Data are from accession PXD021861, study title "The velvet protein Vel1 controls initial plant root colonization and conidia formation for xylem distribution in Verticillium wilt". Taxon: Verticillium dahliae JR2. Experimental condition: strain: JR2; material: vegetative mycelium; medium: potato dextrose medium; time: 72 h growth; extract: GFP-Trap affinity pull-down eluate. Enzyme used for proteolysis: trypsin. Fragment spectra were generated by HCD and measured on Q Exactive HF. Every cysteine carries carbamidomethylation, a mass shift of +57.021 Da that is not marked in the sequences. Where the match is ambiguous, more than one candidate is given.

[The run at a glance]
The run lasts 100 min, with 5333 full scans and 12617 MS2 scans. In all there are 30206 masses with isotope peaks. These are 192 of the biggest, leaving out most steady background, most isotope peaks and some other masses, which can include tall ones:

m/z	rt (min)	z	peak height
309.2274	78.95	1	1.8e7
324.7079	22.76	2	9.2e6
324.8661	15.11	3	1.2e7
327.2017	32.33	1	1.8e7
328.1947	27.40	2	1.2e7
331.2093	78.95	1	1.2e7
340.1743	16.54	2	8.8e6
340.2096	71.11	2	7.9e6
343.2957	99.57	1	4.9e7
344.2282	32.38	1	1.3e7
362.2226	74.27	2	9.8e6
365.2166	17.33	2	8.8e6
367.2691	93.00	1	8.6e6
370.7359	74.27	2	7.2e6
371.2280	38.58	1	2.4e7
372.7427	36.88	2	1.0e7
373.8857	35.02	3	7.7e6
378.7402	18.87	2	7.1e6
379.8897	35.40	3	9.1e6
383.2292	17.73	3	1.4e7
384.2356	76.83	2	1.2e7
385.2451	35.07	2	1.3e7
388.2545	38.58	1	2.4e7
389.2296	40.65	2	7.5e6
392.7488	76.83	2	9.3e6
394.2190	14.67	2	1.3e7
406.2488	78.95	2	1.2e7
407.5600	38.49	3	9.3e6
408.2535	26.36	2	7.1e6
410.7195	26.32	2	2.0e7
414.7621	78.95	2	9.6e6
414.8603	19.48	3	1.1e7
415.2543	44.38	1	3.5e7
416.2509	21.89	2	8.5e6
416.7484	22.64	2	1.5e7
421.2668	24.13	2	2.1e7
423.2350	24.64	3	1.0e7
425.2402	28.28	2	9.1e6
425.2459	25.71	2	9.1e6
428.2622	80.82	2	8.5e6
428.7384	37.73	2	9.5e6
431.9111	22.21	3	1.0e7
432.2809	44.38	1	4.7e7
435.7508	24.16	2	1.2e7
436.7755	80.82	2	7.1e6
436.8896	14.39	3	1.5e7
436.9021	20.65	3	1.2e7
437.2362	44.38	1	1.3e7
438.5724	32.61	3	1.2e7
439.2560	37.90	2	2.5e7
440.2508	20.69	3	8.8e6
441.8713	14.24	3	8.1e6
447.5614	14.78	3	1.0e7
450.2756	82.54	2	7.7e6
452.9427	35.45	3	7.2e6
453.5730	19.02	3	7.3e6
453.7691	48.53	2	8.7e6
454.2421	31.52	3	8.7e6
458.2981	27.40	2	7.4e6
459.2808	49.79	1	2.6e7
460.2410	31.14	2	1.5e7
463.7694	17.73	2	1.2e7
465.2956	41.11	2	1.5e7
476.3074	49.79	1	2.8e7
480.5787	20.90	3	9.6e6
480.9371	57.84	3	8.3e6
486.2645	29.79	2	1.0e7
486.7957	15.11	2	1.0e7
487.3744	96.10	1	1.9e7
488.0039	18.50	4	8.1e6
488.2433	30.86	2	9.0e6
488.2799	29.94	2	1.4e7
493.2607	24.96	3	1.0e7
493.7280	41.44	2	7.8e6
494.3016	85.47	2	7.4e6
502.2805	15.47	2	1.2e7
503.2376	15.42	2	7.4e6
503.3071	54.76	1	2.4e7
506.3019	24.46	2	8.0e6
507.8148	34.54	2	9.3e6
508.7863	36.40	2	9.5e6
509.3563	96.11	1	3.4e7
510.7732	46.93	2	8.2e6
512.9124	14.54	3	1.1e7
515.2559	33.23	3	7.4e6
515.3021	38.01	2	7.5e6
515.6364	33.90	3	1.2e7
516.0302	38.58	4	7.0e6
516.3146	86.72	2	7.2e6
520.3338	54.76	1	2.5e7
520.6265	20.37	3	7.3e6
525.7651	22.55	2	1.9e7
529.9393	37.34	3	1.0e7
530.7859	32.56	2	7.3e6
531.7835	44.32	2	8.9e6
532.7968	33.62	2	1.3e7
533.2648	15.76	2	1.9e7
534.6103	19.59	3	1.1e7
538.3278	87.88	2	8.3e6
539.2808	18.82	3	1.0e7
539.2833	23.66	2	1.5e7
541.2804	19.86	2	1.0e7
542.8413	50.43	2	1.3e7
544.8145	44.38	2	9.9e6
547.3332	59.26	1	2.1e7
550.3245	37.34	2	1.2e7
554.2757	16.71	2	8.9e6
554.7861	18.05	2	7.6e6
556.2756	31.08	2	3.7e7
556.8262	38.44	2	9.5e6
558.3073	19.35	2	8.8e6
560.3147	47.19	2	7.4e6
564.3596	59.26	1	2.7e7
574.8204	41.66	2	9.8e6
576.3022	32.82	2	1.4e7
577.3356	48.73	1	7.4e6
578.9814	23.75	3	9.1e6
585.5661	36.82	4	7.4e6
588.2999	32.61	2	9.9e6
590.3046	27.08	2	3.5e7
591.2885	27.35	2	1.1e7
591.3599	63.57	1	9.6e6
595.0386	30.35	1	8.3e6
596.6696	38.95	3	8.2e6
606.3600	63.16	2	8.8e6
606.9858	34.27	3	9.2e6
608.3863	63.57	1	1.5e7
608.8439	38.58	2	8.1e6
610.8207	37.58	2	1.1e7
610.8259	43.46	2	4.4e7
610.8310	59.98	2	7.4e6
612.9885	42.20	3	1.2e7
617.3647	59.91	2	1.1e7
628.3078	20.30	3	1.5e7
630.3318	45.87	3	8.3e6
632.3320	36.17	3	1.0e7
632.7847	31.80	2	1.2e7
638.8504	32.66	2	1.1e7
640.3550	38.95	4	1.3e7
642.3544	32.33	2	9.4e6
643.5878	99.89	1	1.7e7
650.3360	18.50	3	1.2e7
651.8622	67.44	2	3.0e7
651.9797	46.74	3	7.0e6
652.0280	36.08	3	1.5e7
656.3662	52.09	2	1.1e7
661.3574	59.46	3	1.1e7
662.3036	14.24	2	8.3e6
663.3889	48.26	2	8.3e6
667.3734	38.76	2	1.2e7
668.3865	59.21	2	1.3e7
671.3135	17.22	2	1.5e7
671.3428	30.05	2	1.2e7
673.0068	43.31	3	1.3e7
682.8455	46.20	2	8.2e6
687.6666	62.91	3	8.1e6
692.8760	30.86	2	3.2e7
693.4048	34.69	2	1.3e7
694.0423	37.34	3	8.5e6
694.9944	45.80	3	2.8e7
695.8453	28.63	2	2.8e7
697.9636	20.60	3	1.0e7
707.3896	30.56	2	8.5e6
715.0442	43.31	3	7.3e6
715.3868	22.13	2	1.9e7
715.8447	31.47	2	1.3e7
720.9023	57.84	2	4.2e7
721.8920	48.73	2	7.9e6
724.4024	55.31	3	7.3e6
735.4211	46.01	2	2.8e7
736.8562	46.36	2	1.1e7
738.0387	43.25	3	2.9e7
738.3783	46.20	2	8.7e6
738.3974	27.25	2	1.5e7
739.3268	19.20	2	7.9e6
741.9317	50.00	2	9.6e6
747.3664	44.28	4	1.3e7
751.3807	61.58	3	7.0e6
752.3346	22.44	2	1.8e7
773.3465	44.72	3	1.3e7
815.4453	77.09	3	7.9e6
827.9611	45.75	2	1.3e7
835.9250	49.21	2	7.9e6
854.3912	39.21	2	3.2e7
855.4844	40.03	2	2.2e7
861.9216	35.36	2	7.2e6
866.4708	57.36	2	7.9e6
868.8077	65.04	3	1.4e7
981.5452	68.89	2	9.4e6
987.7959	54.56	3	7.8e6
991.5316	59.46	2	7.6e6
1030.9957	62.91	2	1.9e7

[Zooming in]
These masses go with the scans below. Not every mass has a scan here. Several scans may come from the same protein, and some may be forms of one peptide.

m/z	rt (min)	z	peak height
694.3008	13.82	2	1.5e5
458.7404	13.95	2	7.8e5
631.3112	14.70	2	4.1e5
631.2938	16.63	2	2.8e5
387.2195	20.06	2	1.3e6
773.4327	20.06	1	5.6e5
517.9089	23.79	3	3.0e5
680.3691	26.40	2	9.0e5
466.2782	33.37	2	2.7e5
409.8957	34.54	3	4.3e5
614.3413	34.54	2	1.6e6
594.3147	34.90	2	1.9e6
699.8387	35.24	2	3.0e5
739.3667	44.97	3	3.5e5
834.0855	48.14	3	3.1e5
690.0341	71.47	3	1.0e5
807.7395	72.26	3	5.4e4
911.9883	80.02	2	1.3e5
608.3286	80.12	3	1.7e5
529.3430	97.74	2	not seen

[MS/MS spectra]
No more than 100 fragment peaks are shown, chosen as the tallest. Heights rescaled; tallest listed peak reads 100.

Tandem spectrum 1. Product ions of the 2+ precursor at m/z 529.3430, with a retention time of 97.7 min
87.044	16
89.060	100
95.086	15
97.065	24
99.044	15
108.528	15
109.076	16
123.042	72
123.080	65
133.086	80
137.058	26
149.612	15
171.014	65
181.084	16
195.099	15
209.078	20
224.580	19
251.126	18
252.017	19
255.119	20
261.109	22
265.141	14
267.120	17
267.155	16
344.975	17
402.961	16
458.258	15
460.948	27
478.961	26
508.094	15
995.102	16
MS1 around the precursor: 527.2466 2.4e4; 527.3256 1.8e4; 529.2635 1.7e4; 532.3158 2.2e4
Peaks accounted for: none
Best hit: no peptide assigned

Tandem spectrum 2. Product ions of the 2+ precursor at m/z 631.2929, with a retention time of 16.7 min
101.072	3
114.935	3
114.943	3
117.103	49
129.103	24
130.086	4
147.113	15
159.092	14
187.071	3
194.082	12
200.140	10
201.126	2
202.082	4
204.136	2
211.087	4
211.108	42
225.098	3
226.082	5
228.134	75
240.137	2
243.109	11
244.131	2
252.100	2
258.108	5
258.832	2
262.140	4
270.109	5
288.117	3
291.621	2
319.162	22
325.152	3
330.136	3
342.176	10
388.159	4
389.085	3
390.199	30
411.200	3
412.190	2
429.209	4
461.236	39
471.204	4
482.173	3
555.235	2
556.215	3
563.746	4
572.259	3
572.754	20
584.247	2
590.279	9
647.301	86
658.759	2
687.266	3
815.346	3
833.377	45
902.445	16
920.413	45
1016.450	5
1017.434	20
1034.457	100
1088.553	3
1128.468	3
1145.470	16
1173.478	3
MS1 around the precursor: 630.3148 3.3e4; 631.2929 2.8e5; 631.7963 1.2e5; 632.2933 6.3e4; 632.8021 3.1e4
Peaks accounted for: 147.113 -> y1 | 262.140 -> y2 | 319.162 -> y3 | 390.199 -> y4 | 461.236 -> y5 | 590.279 -> y6 | 647.301 -> y7 | 833.377 -> y8 | 920.413 -> y9 | 1034.457 -> y10 | 228.134 -> b2 | 342.176 -> b3 | 429.209 -> b4 | 129.103 -> y1-18 | 130.086 -> y1-17 | 244.131 -> y2-18 | 1016.450 -> y10-18 | 1017.434 -> y10-17 | 572.754 -> y11-18^2 | 211.108 -> b2-17 | 325.152 -> b3-17 | 411.200 -> b4-18 | 200.140 -> a2 | 187.071 -> internal GE | 202.082 -> internal NS | 243.109 -> internal QN | 258.108 -> internal GEA | 388.159 -> internal NSW | 101.072 -> imm Q | 159.092 -> imm W
Best hit: VQNSWGEAAGDK
Match confidence: very high, 99%

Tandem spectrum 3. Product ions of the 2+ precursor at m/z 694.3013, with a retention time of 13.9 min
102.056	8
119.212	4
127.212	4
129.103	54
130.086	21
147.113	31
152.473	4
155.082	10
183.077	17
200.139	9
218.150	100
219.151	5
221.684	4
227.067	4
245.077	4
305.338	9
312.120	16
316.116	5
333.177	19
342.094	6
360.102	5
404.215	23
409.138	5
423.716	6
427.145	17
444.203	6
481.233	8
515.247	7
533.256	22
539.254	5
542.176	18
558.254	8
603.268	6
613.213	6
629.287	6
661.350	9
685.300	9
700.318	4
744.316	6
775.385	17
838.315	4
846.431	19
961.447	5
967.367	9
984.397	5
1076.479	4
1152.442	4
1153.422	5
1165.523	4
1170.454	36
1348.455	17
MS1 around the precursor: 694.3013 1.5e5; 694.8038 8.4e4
Peaks accounted for: 147.113 -> y1 | 218.150 -> y2 | 333.177 -> y3 | 404.215 -> y4 | 533.256 -> y5 | 661.350 -> y6 | 775.385 -> y7 | 846.431 -> y8 | 423.716 -> y8^2 | 961.447 -> y9 | 481.233 -> y9^2 | 1076.479 -> y10 | 603.268 -> y11^2 | 183.077 -> b2 | 312.120 -> b3 | 427.145 -> b4 | 542.176 -> b5 | 613.213 -> b6 | 984.397 -> b9 | 1170.454 -> b11 | 129.103 -> y1-18 | 130.086 -> y1-17 | 200.139 -> y2-18 | 515.247 -> y5-18 | 409.138 -> b4-18 | 838.315 -> b8-17 | 967.367 -> b9-17 | 1152.442 -> b11-18 | 1153.422 -> b11-17 | 155.082 -> a2 | 685.300 -> p-18^2 | 227.067 -> internal ED-18 | 245.077 -> internal ED | 316.116 -> internal AED | 342.094 -> internal EDD-18 | 360.102 -> internal EDD | 102.056 -> imm E
Best hit: (-17.03)-QAEDDANKEADAK
Match confidence: very high, 99%

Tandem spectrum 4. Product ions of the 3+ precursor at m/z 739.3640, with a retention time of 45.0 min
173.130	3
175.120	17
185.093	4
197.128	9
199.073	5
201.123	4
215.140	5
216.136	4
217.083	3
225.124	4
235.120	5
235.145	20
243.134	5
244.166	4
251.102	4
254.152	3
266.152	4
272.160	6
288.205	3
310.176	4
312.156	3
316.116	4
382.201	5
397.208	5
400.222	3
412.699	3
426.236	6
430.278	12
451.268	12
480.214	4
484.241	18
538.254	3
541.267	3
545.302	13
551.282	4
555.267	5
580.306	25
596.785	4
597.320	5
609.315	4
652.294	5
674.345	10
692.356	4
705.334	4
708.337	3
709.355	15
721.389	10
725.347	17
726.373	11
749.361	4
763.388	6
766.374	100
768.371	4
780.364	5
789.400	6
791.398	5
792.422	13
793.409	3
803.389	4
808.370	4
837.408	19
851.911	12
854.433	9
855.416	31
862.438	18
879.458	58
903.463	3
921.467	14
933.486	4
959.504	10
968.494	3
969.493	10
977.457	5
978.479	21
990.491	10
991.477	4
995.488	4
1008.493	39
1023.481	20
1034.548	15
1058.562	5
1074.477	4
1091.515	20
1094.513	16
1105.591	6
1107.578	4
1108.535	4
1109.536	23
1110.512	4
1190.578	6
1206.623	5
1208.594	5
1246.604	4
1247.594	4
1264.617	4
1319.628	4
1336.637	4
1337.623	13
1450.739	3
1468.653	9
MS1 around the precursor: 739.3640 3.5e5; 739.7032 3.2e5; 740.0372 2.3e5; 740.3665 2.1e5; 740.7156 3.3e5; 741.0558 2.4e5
Peaks accounted for: 175.120 -> y1 | 288.205 -> y2 | 451.268 -> y3 | 580.306 -> y4 | 709.355 -> y5 | 766.374 -> y6 | 879.458 -> y7 | 1008.493 -> y8 | 1107.578 -> y9 | 1336.637 -> y11 | 217.083 -> b2 | 995.488 -> b9 | 1109.536 -> b10 | 555.267 -> b10^2 | 1208.594 -> b11 | 1337.623 -> b12 | 1450.739 -> b13 | 990.491 -> y8-18 | 991.477 -> y8-17 | 199.073 -> b2-18 | 312.156 -> b3-18 | 541.267 -> b5-18 | 749.361 -> b7-18 | 862.438 -> b8-18 | 977.457 -> b9-18 | 1091.515 -> b10-18 | 1190.578 -> b11-18 | 1319.628 -> b12-18 | 173.130 -> internal SL-28 | 201.123 -> internal SL | 215.140 -> internal EL-28 | 225.124 -> internal EL-18 | 243.134 -> internal EL | 316.116 -> internal GEE
Best hit: ESLQTAHLDNVELGEEYLR
Match confidence: very high, 99%

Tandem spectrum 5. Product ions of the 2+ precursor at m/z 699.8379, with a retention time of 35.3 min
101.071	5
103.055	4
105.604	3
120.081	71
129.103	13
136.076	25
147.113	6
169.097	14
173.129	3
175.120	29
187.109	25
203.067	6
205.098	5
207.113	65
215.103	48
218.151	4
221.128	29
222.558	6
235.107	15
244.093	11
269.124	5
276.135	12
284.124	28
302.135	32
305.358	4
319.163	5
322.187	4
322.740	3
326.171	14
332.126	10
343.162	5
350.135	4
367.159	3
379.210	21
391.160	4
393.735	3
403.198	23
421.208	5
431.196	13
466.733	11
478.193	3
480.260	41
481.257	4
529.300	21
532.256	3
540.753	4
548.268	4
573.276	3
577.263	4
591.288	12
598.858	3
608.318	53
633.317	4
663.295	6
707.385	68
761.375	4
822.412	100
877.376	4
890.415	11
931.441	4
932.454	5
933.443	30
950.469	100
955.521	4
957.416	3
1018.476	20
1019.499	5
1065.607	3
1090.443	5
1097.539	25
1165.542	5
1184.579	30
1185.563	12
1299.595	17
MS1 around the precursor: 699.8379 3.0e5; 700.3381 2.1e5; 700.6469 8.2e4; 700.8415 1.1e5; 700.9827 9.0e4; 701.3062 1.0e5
Peaks accounted for: 175.120 -> y1 | 322.187 -> y2 | 379.210 -> y3 | 480.260 -> y4 | 608.318 -> y5 | 707.385 -> y6 | 822.412 -> y7 | 950.469 -> y8 | 1097.539 -> y9 | 1184.579 -> y10 | 1299.595 -> y11 | 215.103 -> b2 | 302.135 -> b3 | 577.263 -> b5 | 591.288 -> y5-17 | 403.198 -> y7-17^2 | 932.454 -> y8-18 | 933.443 -> y8-17 | 466.733 -> y8-18^2 | 540.753 -> y9-17^2 | 284.124 -> b3-18 | 431.196 -> b4-18 | 187.109 -> a2 | 203.067 -> internal DS | 205.098 -> internal GF | 207.113 -> internal SF-28 | 235.107 -> internal SF | 244.093 -> internal QD | 276.135 -> internal FQ | 332.126 -> internal DSF-18 | 343.162 -> internal QDV | 350.135 -> internal DSF | 391.160 -> internal FQD | 478.193 -> internal DSFQ | 101.071 -> imm Q | 120.081 -> imm F
Best hit: VDSFQDVQTGFR
Match confidence: very high, 99%

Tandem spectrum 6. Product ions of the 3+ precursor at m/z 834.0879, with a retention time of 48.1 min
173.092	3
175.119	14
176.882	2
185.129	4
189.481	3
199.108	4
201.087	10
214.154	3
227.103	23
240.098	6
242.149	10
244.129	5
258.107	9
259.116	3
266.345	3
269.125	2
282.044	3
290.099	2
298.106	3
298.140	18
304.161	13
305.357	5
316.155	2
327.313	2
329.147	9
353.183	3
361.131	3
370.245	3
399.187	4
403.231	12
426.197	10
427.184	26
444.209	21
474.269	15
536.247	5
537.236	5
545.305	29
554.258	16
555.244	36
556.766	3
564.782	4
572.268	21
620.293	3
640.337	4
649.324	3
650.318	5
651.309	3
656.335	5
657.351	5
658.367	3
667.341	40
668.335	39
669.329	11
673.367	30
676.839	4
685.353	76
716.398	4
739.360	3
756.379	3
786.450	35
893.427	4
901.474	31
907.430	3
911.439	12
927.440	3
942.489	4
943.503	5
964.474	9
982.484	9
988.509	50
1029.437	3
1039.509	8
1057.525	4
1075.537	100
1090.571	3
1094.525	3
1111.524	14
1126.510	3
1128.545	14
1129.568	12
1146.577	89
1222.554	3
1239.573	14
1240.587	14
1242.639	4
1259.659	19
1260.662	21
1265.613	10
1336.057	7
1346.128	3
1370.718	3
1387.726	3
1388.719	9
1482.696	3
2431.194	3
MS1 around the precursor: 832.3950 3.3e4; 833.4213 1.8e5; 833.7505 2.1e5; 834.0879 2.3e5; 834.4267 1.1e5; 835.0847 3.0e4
Peaks accounted for: none
Best hit: not identified

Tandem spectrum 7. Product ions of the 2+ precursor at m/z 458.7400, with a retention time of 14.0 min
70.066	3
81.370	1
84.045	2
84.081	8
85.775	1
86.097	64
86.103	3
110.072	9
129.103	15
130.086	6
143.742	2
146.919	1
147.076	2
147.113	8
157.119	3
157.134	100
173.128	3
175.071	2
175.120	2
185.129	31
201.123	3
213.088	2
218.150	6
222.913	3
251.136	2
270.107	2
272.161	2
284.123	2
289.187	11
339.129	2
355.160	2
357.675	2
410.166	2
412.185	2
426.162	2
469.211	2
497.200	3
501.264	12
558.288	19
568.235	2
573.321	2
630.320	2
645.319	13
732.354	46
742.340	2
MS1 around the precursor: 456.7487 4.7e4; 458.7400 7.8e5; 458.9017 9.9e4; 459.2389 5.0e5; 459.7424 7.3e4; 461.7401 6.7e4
Peaks accounted for: 147.113 -> y1 | 218.150 -> y2 | 289.187 -> y3 | 501.264 -> y5 | 251.136 -> y5^2 | 558.288 -> y6 | 645.319 -> y7 | 732.354 -> y8 | 185.129 -> b2 | 272.161 -> b3 | 129.103 -> y1-18 | 130.086 -> y1-17 | 201.123 -> y2-17 | 357.675 -> y8-18^2 | 157.134 -> a2 | 147.076 -> internal SS-28 | 175.071 -> internal SS | 213.088 -> internal PD | 270.107 -> internal GPD | 284.123 -> internal PDA | 355.160 -> internal PDAA | 70.066 -> imm P | 84.081 -> imm K-17 | 86.097 -> imm L/I
Best hit: ALSSGPDAAK
Match confidence: very high, 99%

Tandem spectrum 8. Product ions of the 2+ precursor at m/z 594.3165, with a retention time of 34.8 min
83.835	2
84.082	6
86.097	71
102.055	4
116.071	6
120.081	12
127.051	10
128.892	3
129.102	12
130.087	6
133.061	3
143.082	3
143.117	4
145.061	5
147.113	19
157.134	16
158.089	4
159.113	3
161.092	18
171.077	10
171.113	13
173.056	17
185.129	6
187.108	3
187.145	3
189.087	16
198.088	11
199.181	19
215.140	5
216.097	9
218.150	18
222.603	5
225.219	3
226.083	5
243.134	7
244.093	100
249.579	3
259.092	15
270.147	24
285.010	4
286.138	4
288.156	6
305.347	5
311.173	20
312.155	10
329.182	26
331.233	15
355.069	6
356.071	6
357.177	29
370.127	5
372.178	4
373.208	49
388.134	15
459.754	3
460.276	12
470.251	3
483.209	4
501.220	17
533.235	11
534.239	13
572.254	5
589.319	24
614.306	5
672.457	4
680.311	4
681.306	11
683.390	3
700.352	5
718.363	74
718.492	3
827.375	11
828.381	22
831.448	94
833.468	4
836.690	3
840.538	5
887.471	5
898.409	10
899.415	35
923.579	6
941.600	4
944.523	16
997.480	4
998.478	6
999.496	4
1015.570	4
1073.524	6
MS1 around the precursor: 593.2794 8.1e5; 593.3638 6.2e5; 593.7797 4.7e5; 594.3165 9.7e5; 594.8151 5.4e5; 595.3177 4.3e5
Peaks accounted for: 147.113 -> y1 | 218.150 -> y2 | 331.233 -> y3 | 460.276 -> y4 | 589.319 -> y5 | 718.363 -> y6 | 831.448 -> y7 | 944.523 -> y8 | 1015.570 -> y9 | 173.056 -> b2 | 244.093 -> b3 | 357.177 -> b4 | 129.102 -> y1-18 | 130.087 -> y1-17 | 700.352 -> y6-18 | 226.083 -> b3-18 | 145.061 -> a2 | 216.097 -> a3 | 329.182 -> a4 | 157.134 -> internal AL-28 | 185.129 -> internal AL | 215.140 -> internal IE-28 | 243.134 -> internal IE | 259.092 -> internal EE | 370.127 -> internal EEE-18 | 372.178 -> internal IEE | 388.134 -> internal EEE | 501.220 -> internal IEEE | 84.082 -> imm K-17 | 86.097 -> imm L/I | 102.055 -> imm E
Best hit: GDALIEEELAK
Match confidence: high, 90%

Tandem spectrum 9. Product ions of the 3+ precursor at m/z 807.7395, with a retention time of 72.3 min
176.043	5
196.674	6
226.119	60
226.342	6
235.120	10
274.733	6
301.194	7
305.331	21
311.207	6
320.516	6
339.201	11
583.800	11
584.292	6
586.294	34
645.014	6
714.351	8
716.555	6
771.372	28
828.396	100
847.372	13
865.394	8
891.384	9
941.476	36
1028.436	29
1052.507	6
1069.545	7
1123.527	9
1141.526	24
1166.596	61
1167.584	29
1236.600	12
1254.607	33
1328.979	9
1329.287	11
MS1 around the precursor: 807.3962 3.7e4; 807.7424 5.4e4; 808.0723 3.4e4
Peaks accounted for: none
Best hit: no reliable match

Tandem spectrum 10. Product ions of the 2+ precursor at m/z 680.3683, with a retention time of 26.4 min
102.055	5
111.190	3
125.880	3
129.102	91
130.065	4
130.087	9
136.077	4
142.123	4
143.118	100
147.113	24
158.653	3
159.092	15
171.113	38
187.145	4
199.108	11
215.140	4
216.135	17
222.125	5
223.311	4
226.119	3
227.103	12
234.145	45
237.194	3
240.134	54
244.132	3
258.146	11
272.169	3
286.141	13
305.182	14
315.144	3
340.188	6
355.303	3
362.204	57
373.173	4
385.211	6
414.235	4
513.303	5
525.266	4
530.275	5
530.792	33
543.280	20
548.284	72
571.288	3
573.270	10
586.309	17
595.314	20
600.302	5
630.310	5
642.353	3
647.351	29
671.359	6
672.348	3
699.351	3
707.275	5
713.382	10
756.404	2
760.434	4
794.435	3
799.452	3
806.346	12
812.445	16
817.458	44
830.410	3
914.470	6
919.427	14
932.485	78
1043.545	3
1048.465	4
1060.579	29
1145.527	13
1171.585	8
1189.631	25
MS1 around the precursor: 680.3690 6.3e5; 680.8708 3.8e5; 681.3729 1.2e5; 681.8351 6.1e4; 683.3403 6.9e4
Peaks accounted for: 147.113 -> y1 | 234.145 -> y2 | 305.182 -> y3 | 362.204 -> y4 | 548.284 -> y5 | 647.351 -> y6 | 760.434 -> y7 | 817.458 -> y8 | 932.485 -> y9 | 1060.579 -> y10 | 530.792 -> y10^2 | 1189.631 -> y11 | 595.314 -> y11^2 | 171.113 -> b2 | 543.280 -> b5 | 600.302 -> b6 | 713.382 -> b7 | 812.445 -> b8 | 129.102 -> y1-18 | 130.087 -> y1-17 | 216.135 -> y2-18 | 530.275 -> y5-18 | 799.452 -> y8-18 | 914.470 -> y9-18 | 1043.545 -> y10-17 | 586.309 -> y11-18^2 | 525.266 -> b5-18 | 794.435 -> b8-18 | 143.118 -> a2 | 671.359 -> p-18^2 | 240.134 -> internal EK-18 | 244.132 -> internal KD | 258.146 -> internal EK | 286.141 -> internal DGL | 315.144 -> internal WGA | 373.173 -> internal EKD | 385.211 -> internal DGLV | 414.235 -> internal KDGL | 102.055 -> imm E | 159.092 -> imm W
Best hit: GIEKDGLVWGASK
Match confidence: very high, 99%

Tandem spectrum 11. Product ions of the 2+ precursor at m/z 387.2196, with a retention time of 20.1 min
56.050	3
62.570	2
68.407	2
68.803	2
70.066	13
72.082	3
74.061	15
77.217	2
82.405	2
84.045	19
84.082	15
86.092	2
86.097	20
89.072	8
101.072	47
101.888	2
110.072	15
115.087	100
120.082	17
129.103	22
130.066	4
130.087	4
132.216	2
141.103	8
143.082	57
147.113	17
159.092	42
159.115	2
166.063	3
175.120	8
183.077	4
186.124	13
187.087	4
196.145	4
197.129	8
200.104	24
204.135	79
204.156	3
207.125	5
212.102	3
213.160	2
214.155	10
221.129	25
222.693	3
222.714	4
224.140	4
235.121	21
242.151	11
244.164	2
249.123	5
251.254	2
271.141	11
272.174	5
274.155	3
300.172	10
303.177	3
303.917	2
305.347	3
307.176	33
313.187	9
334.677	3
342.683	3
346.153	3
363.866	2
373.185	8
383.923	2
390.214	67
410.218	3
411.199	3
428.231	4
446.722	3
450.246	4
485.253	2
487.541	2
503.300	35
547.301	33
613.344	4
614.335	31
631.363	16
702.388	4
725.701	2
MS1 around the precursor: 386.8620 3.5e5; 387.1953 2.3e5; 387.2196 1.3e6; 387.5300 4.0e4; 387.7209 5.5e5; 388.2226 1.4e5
Peaks accounted for: 147.113 -> y1 | 204.135 -> y2 | 390.214 -> y3 | 503.300 -> y4 | 631.363 -> y5 | 143.082 -> b2 | 271.141 -> b3 | 129.103 -> y1-18 | 130.087 -> y1-17 | 186.124 -> y2-18 | 373.185 -> y3-17 | 614.335 -> y5-17 | 115.087 -> a2 | 200.104 -> internal AQ | 214.155 -> internal QL-28 | 242.151 -> internal QL | 272.174 -> internal LW-28 | 300.172 -> internal LW | 313.187 -> internal AQL | 428.231 -> internal QLW | 485.253 -> internal QLWG | 84.045 -> imm Q-17 | 84.082 -> imm K-17 | 86.097 -> imm L/I | 101.072 -> imm Q | 159.092 -> imm W
Best hit: AAQLWGK
Match confidence: very high, 99%

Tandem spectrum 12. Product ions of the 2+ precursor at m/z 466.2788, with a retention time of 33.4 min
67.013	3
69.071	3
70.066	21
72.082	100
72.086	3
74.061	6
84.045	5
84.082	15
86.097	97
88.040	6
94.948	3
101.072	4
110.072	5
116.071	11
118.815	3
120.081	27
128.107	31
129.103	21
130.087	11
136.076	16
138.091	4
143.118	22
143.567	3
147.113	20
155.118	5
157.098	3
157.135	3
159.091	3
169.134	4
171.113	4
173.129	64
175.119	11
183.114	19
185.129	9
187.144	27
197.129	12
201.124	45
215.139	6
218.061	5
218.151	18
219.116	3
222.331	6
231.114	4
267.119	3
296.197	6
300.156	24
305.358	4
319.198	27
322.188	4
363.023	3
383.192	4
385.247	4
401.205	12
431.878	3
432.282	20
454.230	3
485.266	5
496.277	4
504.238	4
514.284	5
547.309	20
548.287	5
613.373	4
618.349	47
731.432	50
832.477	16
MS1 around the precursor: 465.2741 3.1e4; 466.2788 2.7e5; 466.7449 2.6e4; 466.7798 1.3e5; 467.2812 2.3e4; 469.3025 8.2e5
Peaks accounted for: 147.113 -> y1 | 218.151 -> y2 | 319.198 -> y3 | 432.282 -> y4 | 547.309 -> y5 | 618.349 -> y6 | 731.432 -> y7 | 832.477 -> y8 | 201.124 -> b2 | 385.247 -> b4 | 129.103 -> y1-18 | 130.087 -> y1-17 | 183.114 -> b2-18 | 296.197 -> b3-18 | 173.129 -> a2 | 157.135 -> internal LA-28 | 185.129 -> internal LA | 187.144 -> internal TL-28 | 197.129 -> internal TL-18 | 215.139 -> internal TL | 300.156 -> internal LAD | 401.205 -> internal TLAD | 72.082 -> imm V | 74.061 -> imm T | 84.082 -> imm K-17 | 86.097 -> imm L/I | 88.040 -> imm D
Best hit: VTLADLTAK
Match confidence: very high, 99%

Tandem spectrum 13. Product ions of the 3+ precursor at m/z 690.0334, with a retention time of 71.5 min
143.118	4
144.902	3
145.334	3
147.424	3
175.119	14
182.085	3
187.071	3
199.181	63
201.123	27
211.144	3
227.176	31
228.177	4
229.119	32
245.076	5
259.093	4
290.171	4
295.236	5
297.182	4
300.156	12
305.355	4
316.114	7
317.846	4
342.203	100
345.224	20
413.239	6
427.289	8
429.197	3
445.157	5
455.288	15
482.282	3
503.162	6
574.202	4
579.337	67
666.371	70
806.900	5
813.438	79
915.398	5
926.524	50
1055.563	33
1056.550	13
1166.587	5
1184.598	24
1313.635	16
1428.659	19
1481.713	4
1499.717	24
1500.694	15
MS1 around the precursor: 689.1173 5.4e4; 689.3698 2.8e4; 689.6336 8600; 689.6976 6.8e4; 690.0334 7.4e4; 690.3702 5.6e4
Peaks accounted for: 175.119 -> y1 | 345.224 -> y3 | 482.282 -> y4 | 579.337 -> y5 | 290.171 -> y5^2 | 666.371 -> y6 | 813.438 -> y7 | 926.524 -> y8 | 1055.563 -> y9 | 1184.598 -> y10 | 1313.635 -> y11 | 1428.659 -> y12 | 1499.717 -> y13 | 806.900 -> y14^2 | 227.176 -> b2 | 342.203 -> b3 | 455.288 -> b4 | 1166.587 -> y10-18 | 1481.713 -> y13-18 | 199.181 -> a2 | 427.289 -> a4 | 187.071 -> internal AD | 201.123 -> internal LD-28 | 229.119 -> internal LD | 245.076 -> internal DE | 259.093 -> internal EE | 300.156 -> internal LAD | 316.114 -> internal ADE | 413.239 -> internal DLLA | 429.197 -> internal LADE | 445.157 -> internal ADEE | 503.162 -> internal DEEE
Best hit: ILDLLADEEELFSPHGLR as its M+1 isotope
Match confidence: very high, 99%

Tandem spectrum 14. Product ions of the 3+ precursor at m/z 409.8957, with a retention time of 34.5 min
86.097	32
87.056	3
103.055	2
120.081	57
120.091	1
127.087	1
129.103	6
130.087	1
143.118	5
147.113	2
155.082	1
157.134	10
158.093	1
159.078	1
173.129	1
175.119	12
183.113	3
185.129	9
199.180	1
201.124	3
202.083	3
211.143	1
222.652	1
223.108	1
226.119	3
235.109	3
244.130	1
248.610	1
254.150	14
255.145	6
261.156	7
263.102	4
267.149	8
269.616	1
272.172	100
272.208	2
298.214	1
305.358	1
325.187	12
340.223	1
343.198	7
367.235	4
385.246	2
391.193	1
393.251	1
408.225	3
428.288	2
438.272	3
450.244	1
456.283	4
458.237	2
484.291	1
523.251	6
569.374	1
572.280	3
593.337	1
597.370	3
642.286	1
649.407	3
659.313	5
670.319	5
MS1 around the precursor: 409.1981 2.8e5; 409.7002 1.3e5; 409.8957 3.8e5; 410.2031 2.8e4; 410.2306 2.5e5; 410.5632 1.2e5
Peaks accounted for: 175.119 -> y1 | 272.172 -> y2 | 458.237 -> y4 | 572.280 -> y5 | 659.313 -> y6 | 185.129 -> b2 | 298.214 -> b3 | 385.246 -> b4 | 456.283 -> b5 | 569.374 -> b6 | 158.093 -> y1-17 | 255.145 -> y2-17 | 642.286 -> y6-17 | 367.235 -> b4-18 | 438.272 -> b5-18 | 157.134 -> a2 | 428.288 -> a5 | 159.078 -> internal SA | 173.129 -> internal LS-28 | 183.113 -> internal LS-18 | 201.124 -> internal LS | 202.083 -> internal SN | 343.198 -> internal ALSA | 86.097 -> imm L/I | 87.056 -> imm N
Best hit: LALSALSNADPR
Match confidence: very high, 99%

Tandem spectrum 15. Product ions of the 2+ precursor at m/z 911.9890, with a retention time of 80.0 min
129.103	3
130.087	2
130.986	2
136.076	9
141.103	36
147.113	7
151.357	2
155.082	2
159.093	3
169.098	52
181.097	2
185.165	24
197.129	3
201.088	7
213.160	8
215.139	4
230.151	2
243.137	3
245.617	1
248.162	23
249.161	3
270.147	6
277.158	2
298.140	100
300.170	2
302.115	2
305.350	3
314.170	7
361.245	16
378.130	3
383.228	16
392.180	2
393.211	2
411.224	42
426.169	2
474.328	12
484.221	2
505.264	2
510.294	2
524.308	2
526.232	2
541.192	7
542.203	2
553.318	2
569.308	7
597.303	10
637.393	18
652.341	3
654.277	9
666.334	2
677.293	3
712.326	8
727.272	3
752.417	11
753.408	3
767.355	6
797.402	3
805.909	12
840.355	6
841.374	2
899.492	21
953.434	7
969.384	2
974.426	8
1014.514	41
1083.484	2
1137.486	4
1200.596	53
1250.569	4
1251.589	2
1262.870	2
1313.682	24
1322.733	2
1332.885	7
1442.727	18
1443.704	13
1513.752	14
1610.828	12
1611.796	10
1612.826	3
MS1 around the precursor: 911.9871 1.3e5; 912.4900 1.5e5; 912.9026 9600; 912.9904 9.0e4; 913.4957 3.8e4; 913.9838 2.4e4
Peaks accounted for: 147.113 -> y1 | 248.162 -> y2 | 361.245 -> y3 | 474.328 -> y4 | 637.393 -> y5 | 752.417 -> y6 | 899.492 -> y7 | 1014.514 -> y8 | 1200.596 -> y9 | 1313.682 -> y10 | 1442.727 -> y11 | 1513.752 -> y12 | 1610.828 -> y13 | 805.909 -> y13^2 | 213.160 -> b2 | 510.294 -> b5 | 129.103 -> y1-18 | 130.087 -> y1-17 | 230.151 -> y2-18 | 797.402 -> y13-17^2 | 185.165 -> a2 | 141.103 -> internal PA-28 | 169.098 -> internal PA | 197.129 -> internal VP | 201.088 -> internal AE | 215.139 -> internal LT | 243.137 -> internal EL | 249.161 -> internal YL-28 | 277.158 -> internal YL | 298.140 -> internal PAE | 300.170 -> internal LW | 302.115 -> internal WD | 314.170 -> internal AEL | 378.130 -> internal DFD | 392.180 -> internal DYL | 411.224 -> internal PAEL | 426.169 -> internal FDY | 505.264 -> internal DYLL | 541.192 -> internal DFDY | 597.303 -> internal PAELW | 712.326 -> internal PAELWD | 136.076 -> imm Y | 159.093 -> imm W
Best hit: LVPAELWDFDYLLTK
Match confidence: very high, 99%

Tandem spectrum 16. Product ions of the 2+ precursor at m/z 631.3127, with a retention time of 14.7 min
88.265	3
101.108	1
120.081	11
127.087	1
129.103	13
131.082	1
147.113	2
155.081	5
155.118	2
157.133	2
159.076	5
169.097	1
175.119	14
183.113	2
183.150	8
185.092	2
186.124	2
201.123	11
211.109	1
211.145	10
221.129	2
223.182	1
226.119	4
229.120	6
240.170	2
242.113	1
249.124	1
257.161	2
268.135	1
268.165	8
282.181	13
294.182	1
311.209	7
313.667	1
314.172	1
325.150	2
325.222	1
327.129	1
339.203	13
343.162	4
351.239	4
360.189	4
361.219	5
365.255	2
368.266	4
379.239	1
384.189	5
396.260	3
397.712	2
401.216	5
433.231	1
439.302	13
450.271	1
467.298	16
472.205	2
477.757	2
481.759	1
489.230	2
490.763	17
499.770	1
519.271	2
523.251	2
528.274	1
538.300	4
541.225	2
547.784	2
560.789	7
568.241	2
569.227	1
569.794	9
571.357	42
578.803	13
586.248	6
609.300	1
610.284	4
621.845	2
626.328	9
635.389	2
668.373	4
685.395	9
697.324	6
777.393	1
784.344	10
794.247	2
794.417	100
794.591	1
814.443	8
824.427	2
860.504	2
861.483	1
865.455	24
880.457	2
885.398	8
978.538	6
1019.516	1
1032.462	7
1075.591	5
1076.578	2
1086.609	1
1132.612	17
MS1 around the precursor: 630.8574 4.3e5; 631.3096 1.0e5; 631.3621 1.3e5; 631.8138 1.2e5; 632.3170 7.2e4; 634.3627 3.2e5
Peaks accounted for: none
Best hit: unassigned

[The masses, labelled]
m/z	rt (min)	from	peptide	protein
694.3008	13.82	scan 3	(-17.03)-QAEDDANKEADAK	V-type proton ATPase subunit G (A0A2J8DPF1)
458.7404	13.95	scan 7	ALSSGPDAAK	Elongation factor 1-beta (A0A2J8CWZ0)
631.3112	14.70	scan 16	no label	-
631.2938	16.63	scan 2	VQNSWGEAAGDK	Cysteine proteinase 1, mitochondrial (A0AA44WPB0)
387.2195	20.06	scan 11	AAQLWGK	60S ribosomal protein L35 (A0AA45AMT9)
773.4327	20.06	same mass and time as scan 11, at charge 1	AAQLWGK	60S ribosomal protein L35 (A0AA45AMT9)
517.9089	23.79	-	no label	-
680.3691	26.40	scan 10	GIEKDGLVWGASK	Elongation factor 1-beta (A0A2J8CWZ0)
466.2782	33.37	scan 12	VTLADLTAK	Tetratricopeptide SHNi-TPR domain-containing protein (A0A2J8BY16)
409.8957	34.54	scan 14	LALSALSNADPR	Cysteine proteinase 1, mitochondrial (A0AA44WPB0)
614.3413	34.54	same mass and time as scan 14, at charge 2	LALSALSNADPR	Cysteine proteinase 1, mitochondrial (A0AA44WPB0)
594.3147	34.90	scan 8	GDALIEEELAK	Peptidase M24 domain-containing protein (A0AA44WSH2)
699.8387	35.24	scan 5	VDSFQDVQTGFR	Mannosyl-oligosaccharide glucosidase (A0AA45AKY2)
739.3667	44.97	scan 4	ESLQTAHLDNVELGEEYLR	Mannosyl-oligosaccharide glucosidase (A0AA45AKY2)
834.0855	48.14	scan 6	no label	-
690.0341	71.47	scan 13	ILDLLADEEELFSPHGLR as its M+1 isotope	Mannosyl-oligosaccharide glucosidase (A0AA45AKY2)
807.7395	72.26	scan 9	no label	-
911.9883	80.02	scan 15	LVPAELWDFDYLLTK	glutamate--tRNA ligase (A0AA44WE97)
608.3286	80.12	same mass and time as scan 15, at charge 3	LVPAELWDFDYLLTK	glutamate--tRNA ligase (A0AA44WE97)
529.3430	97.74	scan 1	no label	-

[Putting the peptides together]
- Scans 2 and 14: 2 peptides of Cysteine proteinase 1, mitochondrial (BJF96_g3743, A0AA44WPB0). These scans cover residues 77-88 and 449-460 of its 509 residues.
- Scans 4, 5 and 13: 3 peptides of Mannosyl-oligosaccharide glucosidase (BJF96_g5965, A0AA45AKY2). These scans cover residues 82-93, 519-537 and 695-712 of its 826 residues.
- Scans 7 and 10: 2 peptides of Elongation factor 1-beta (BJF96_g4821, A0A2J8CWZ0). These scans cover residues 40-49 and 168-180 of its 229 residues.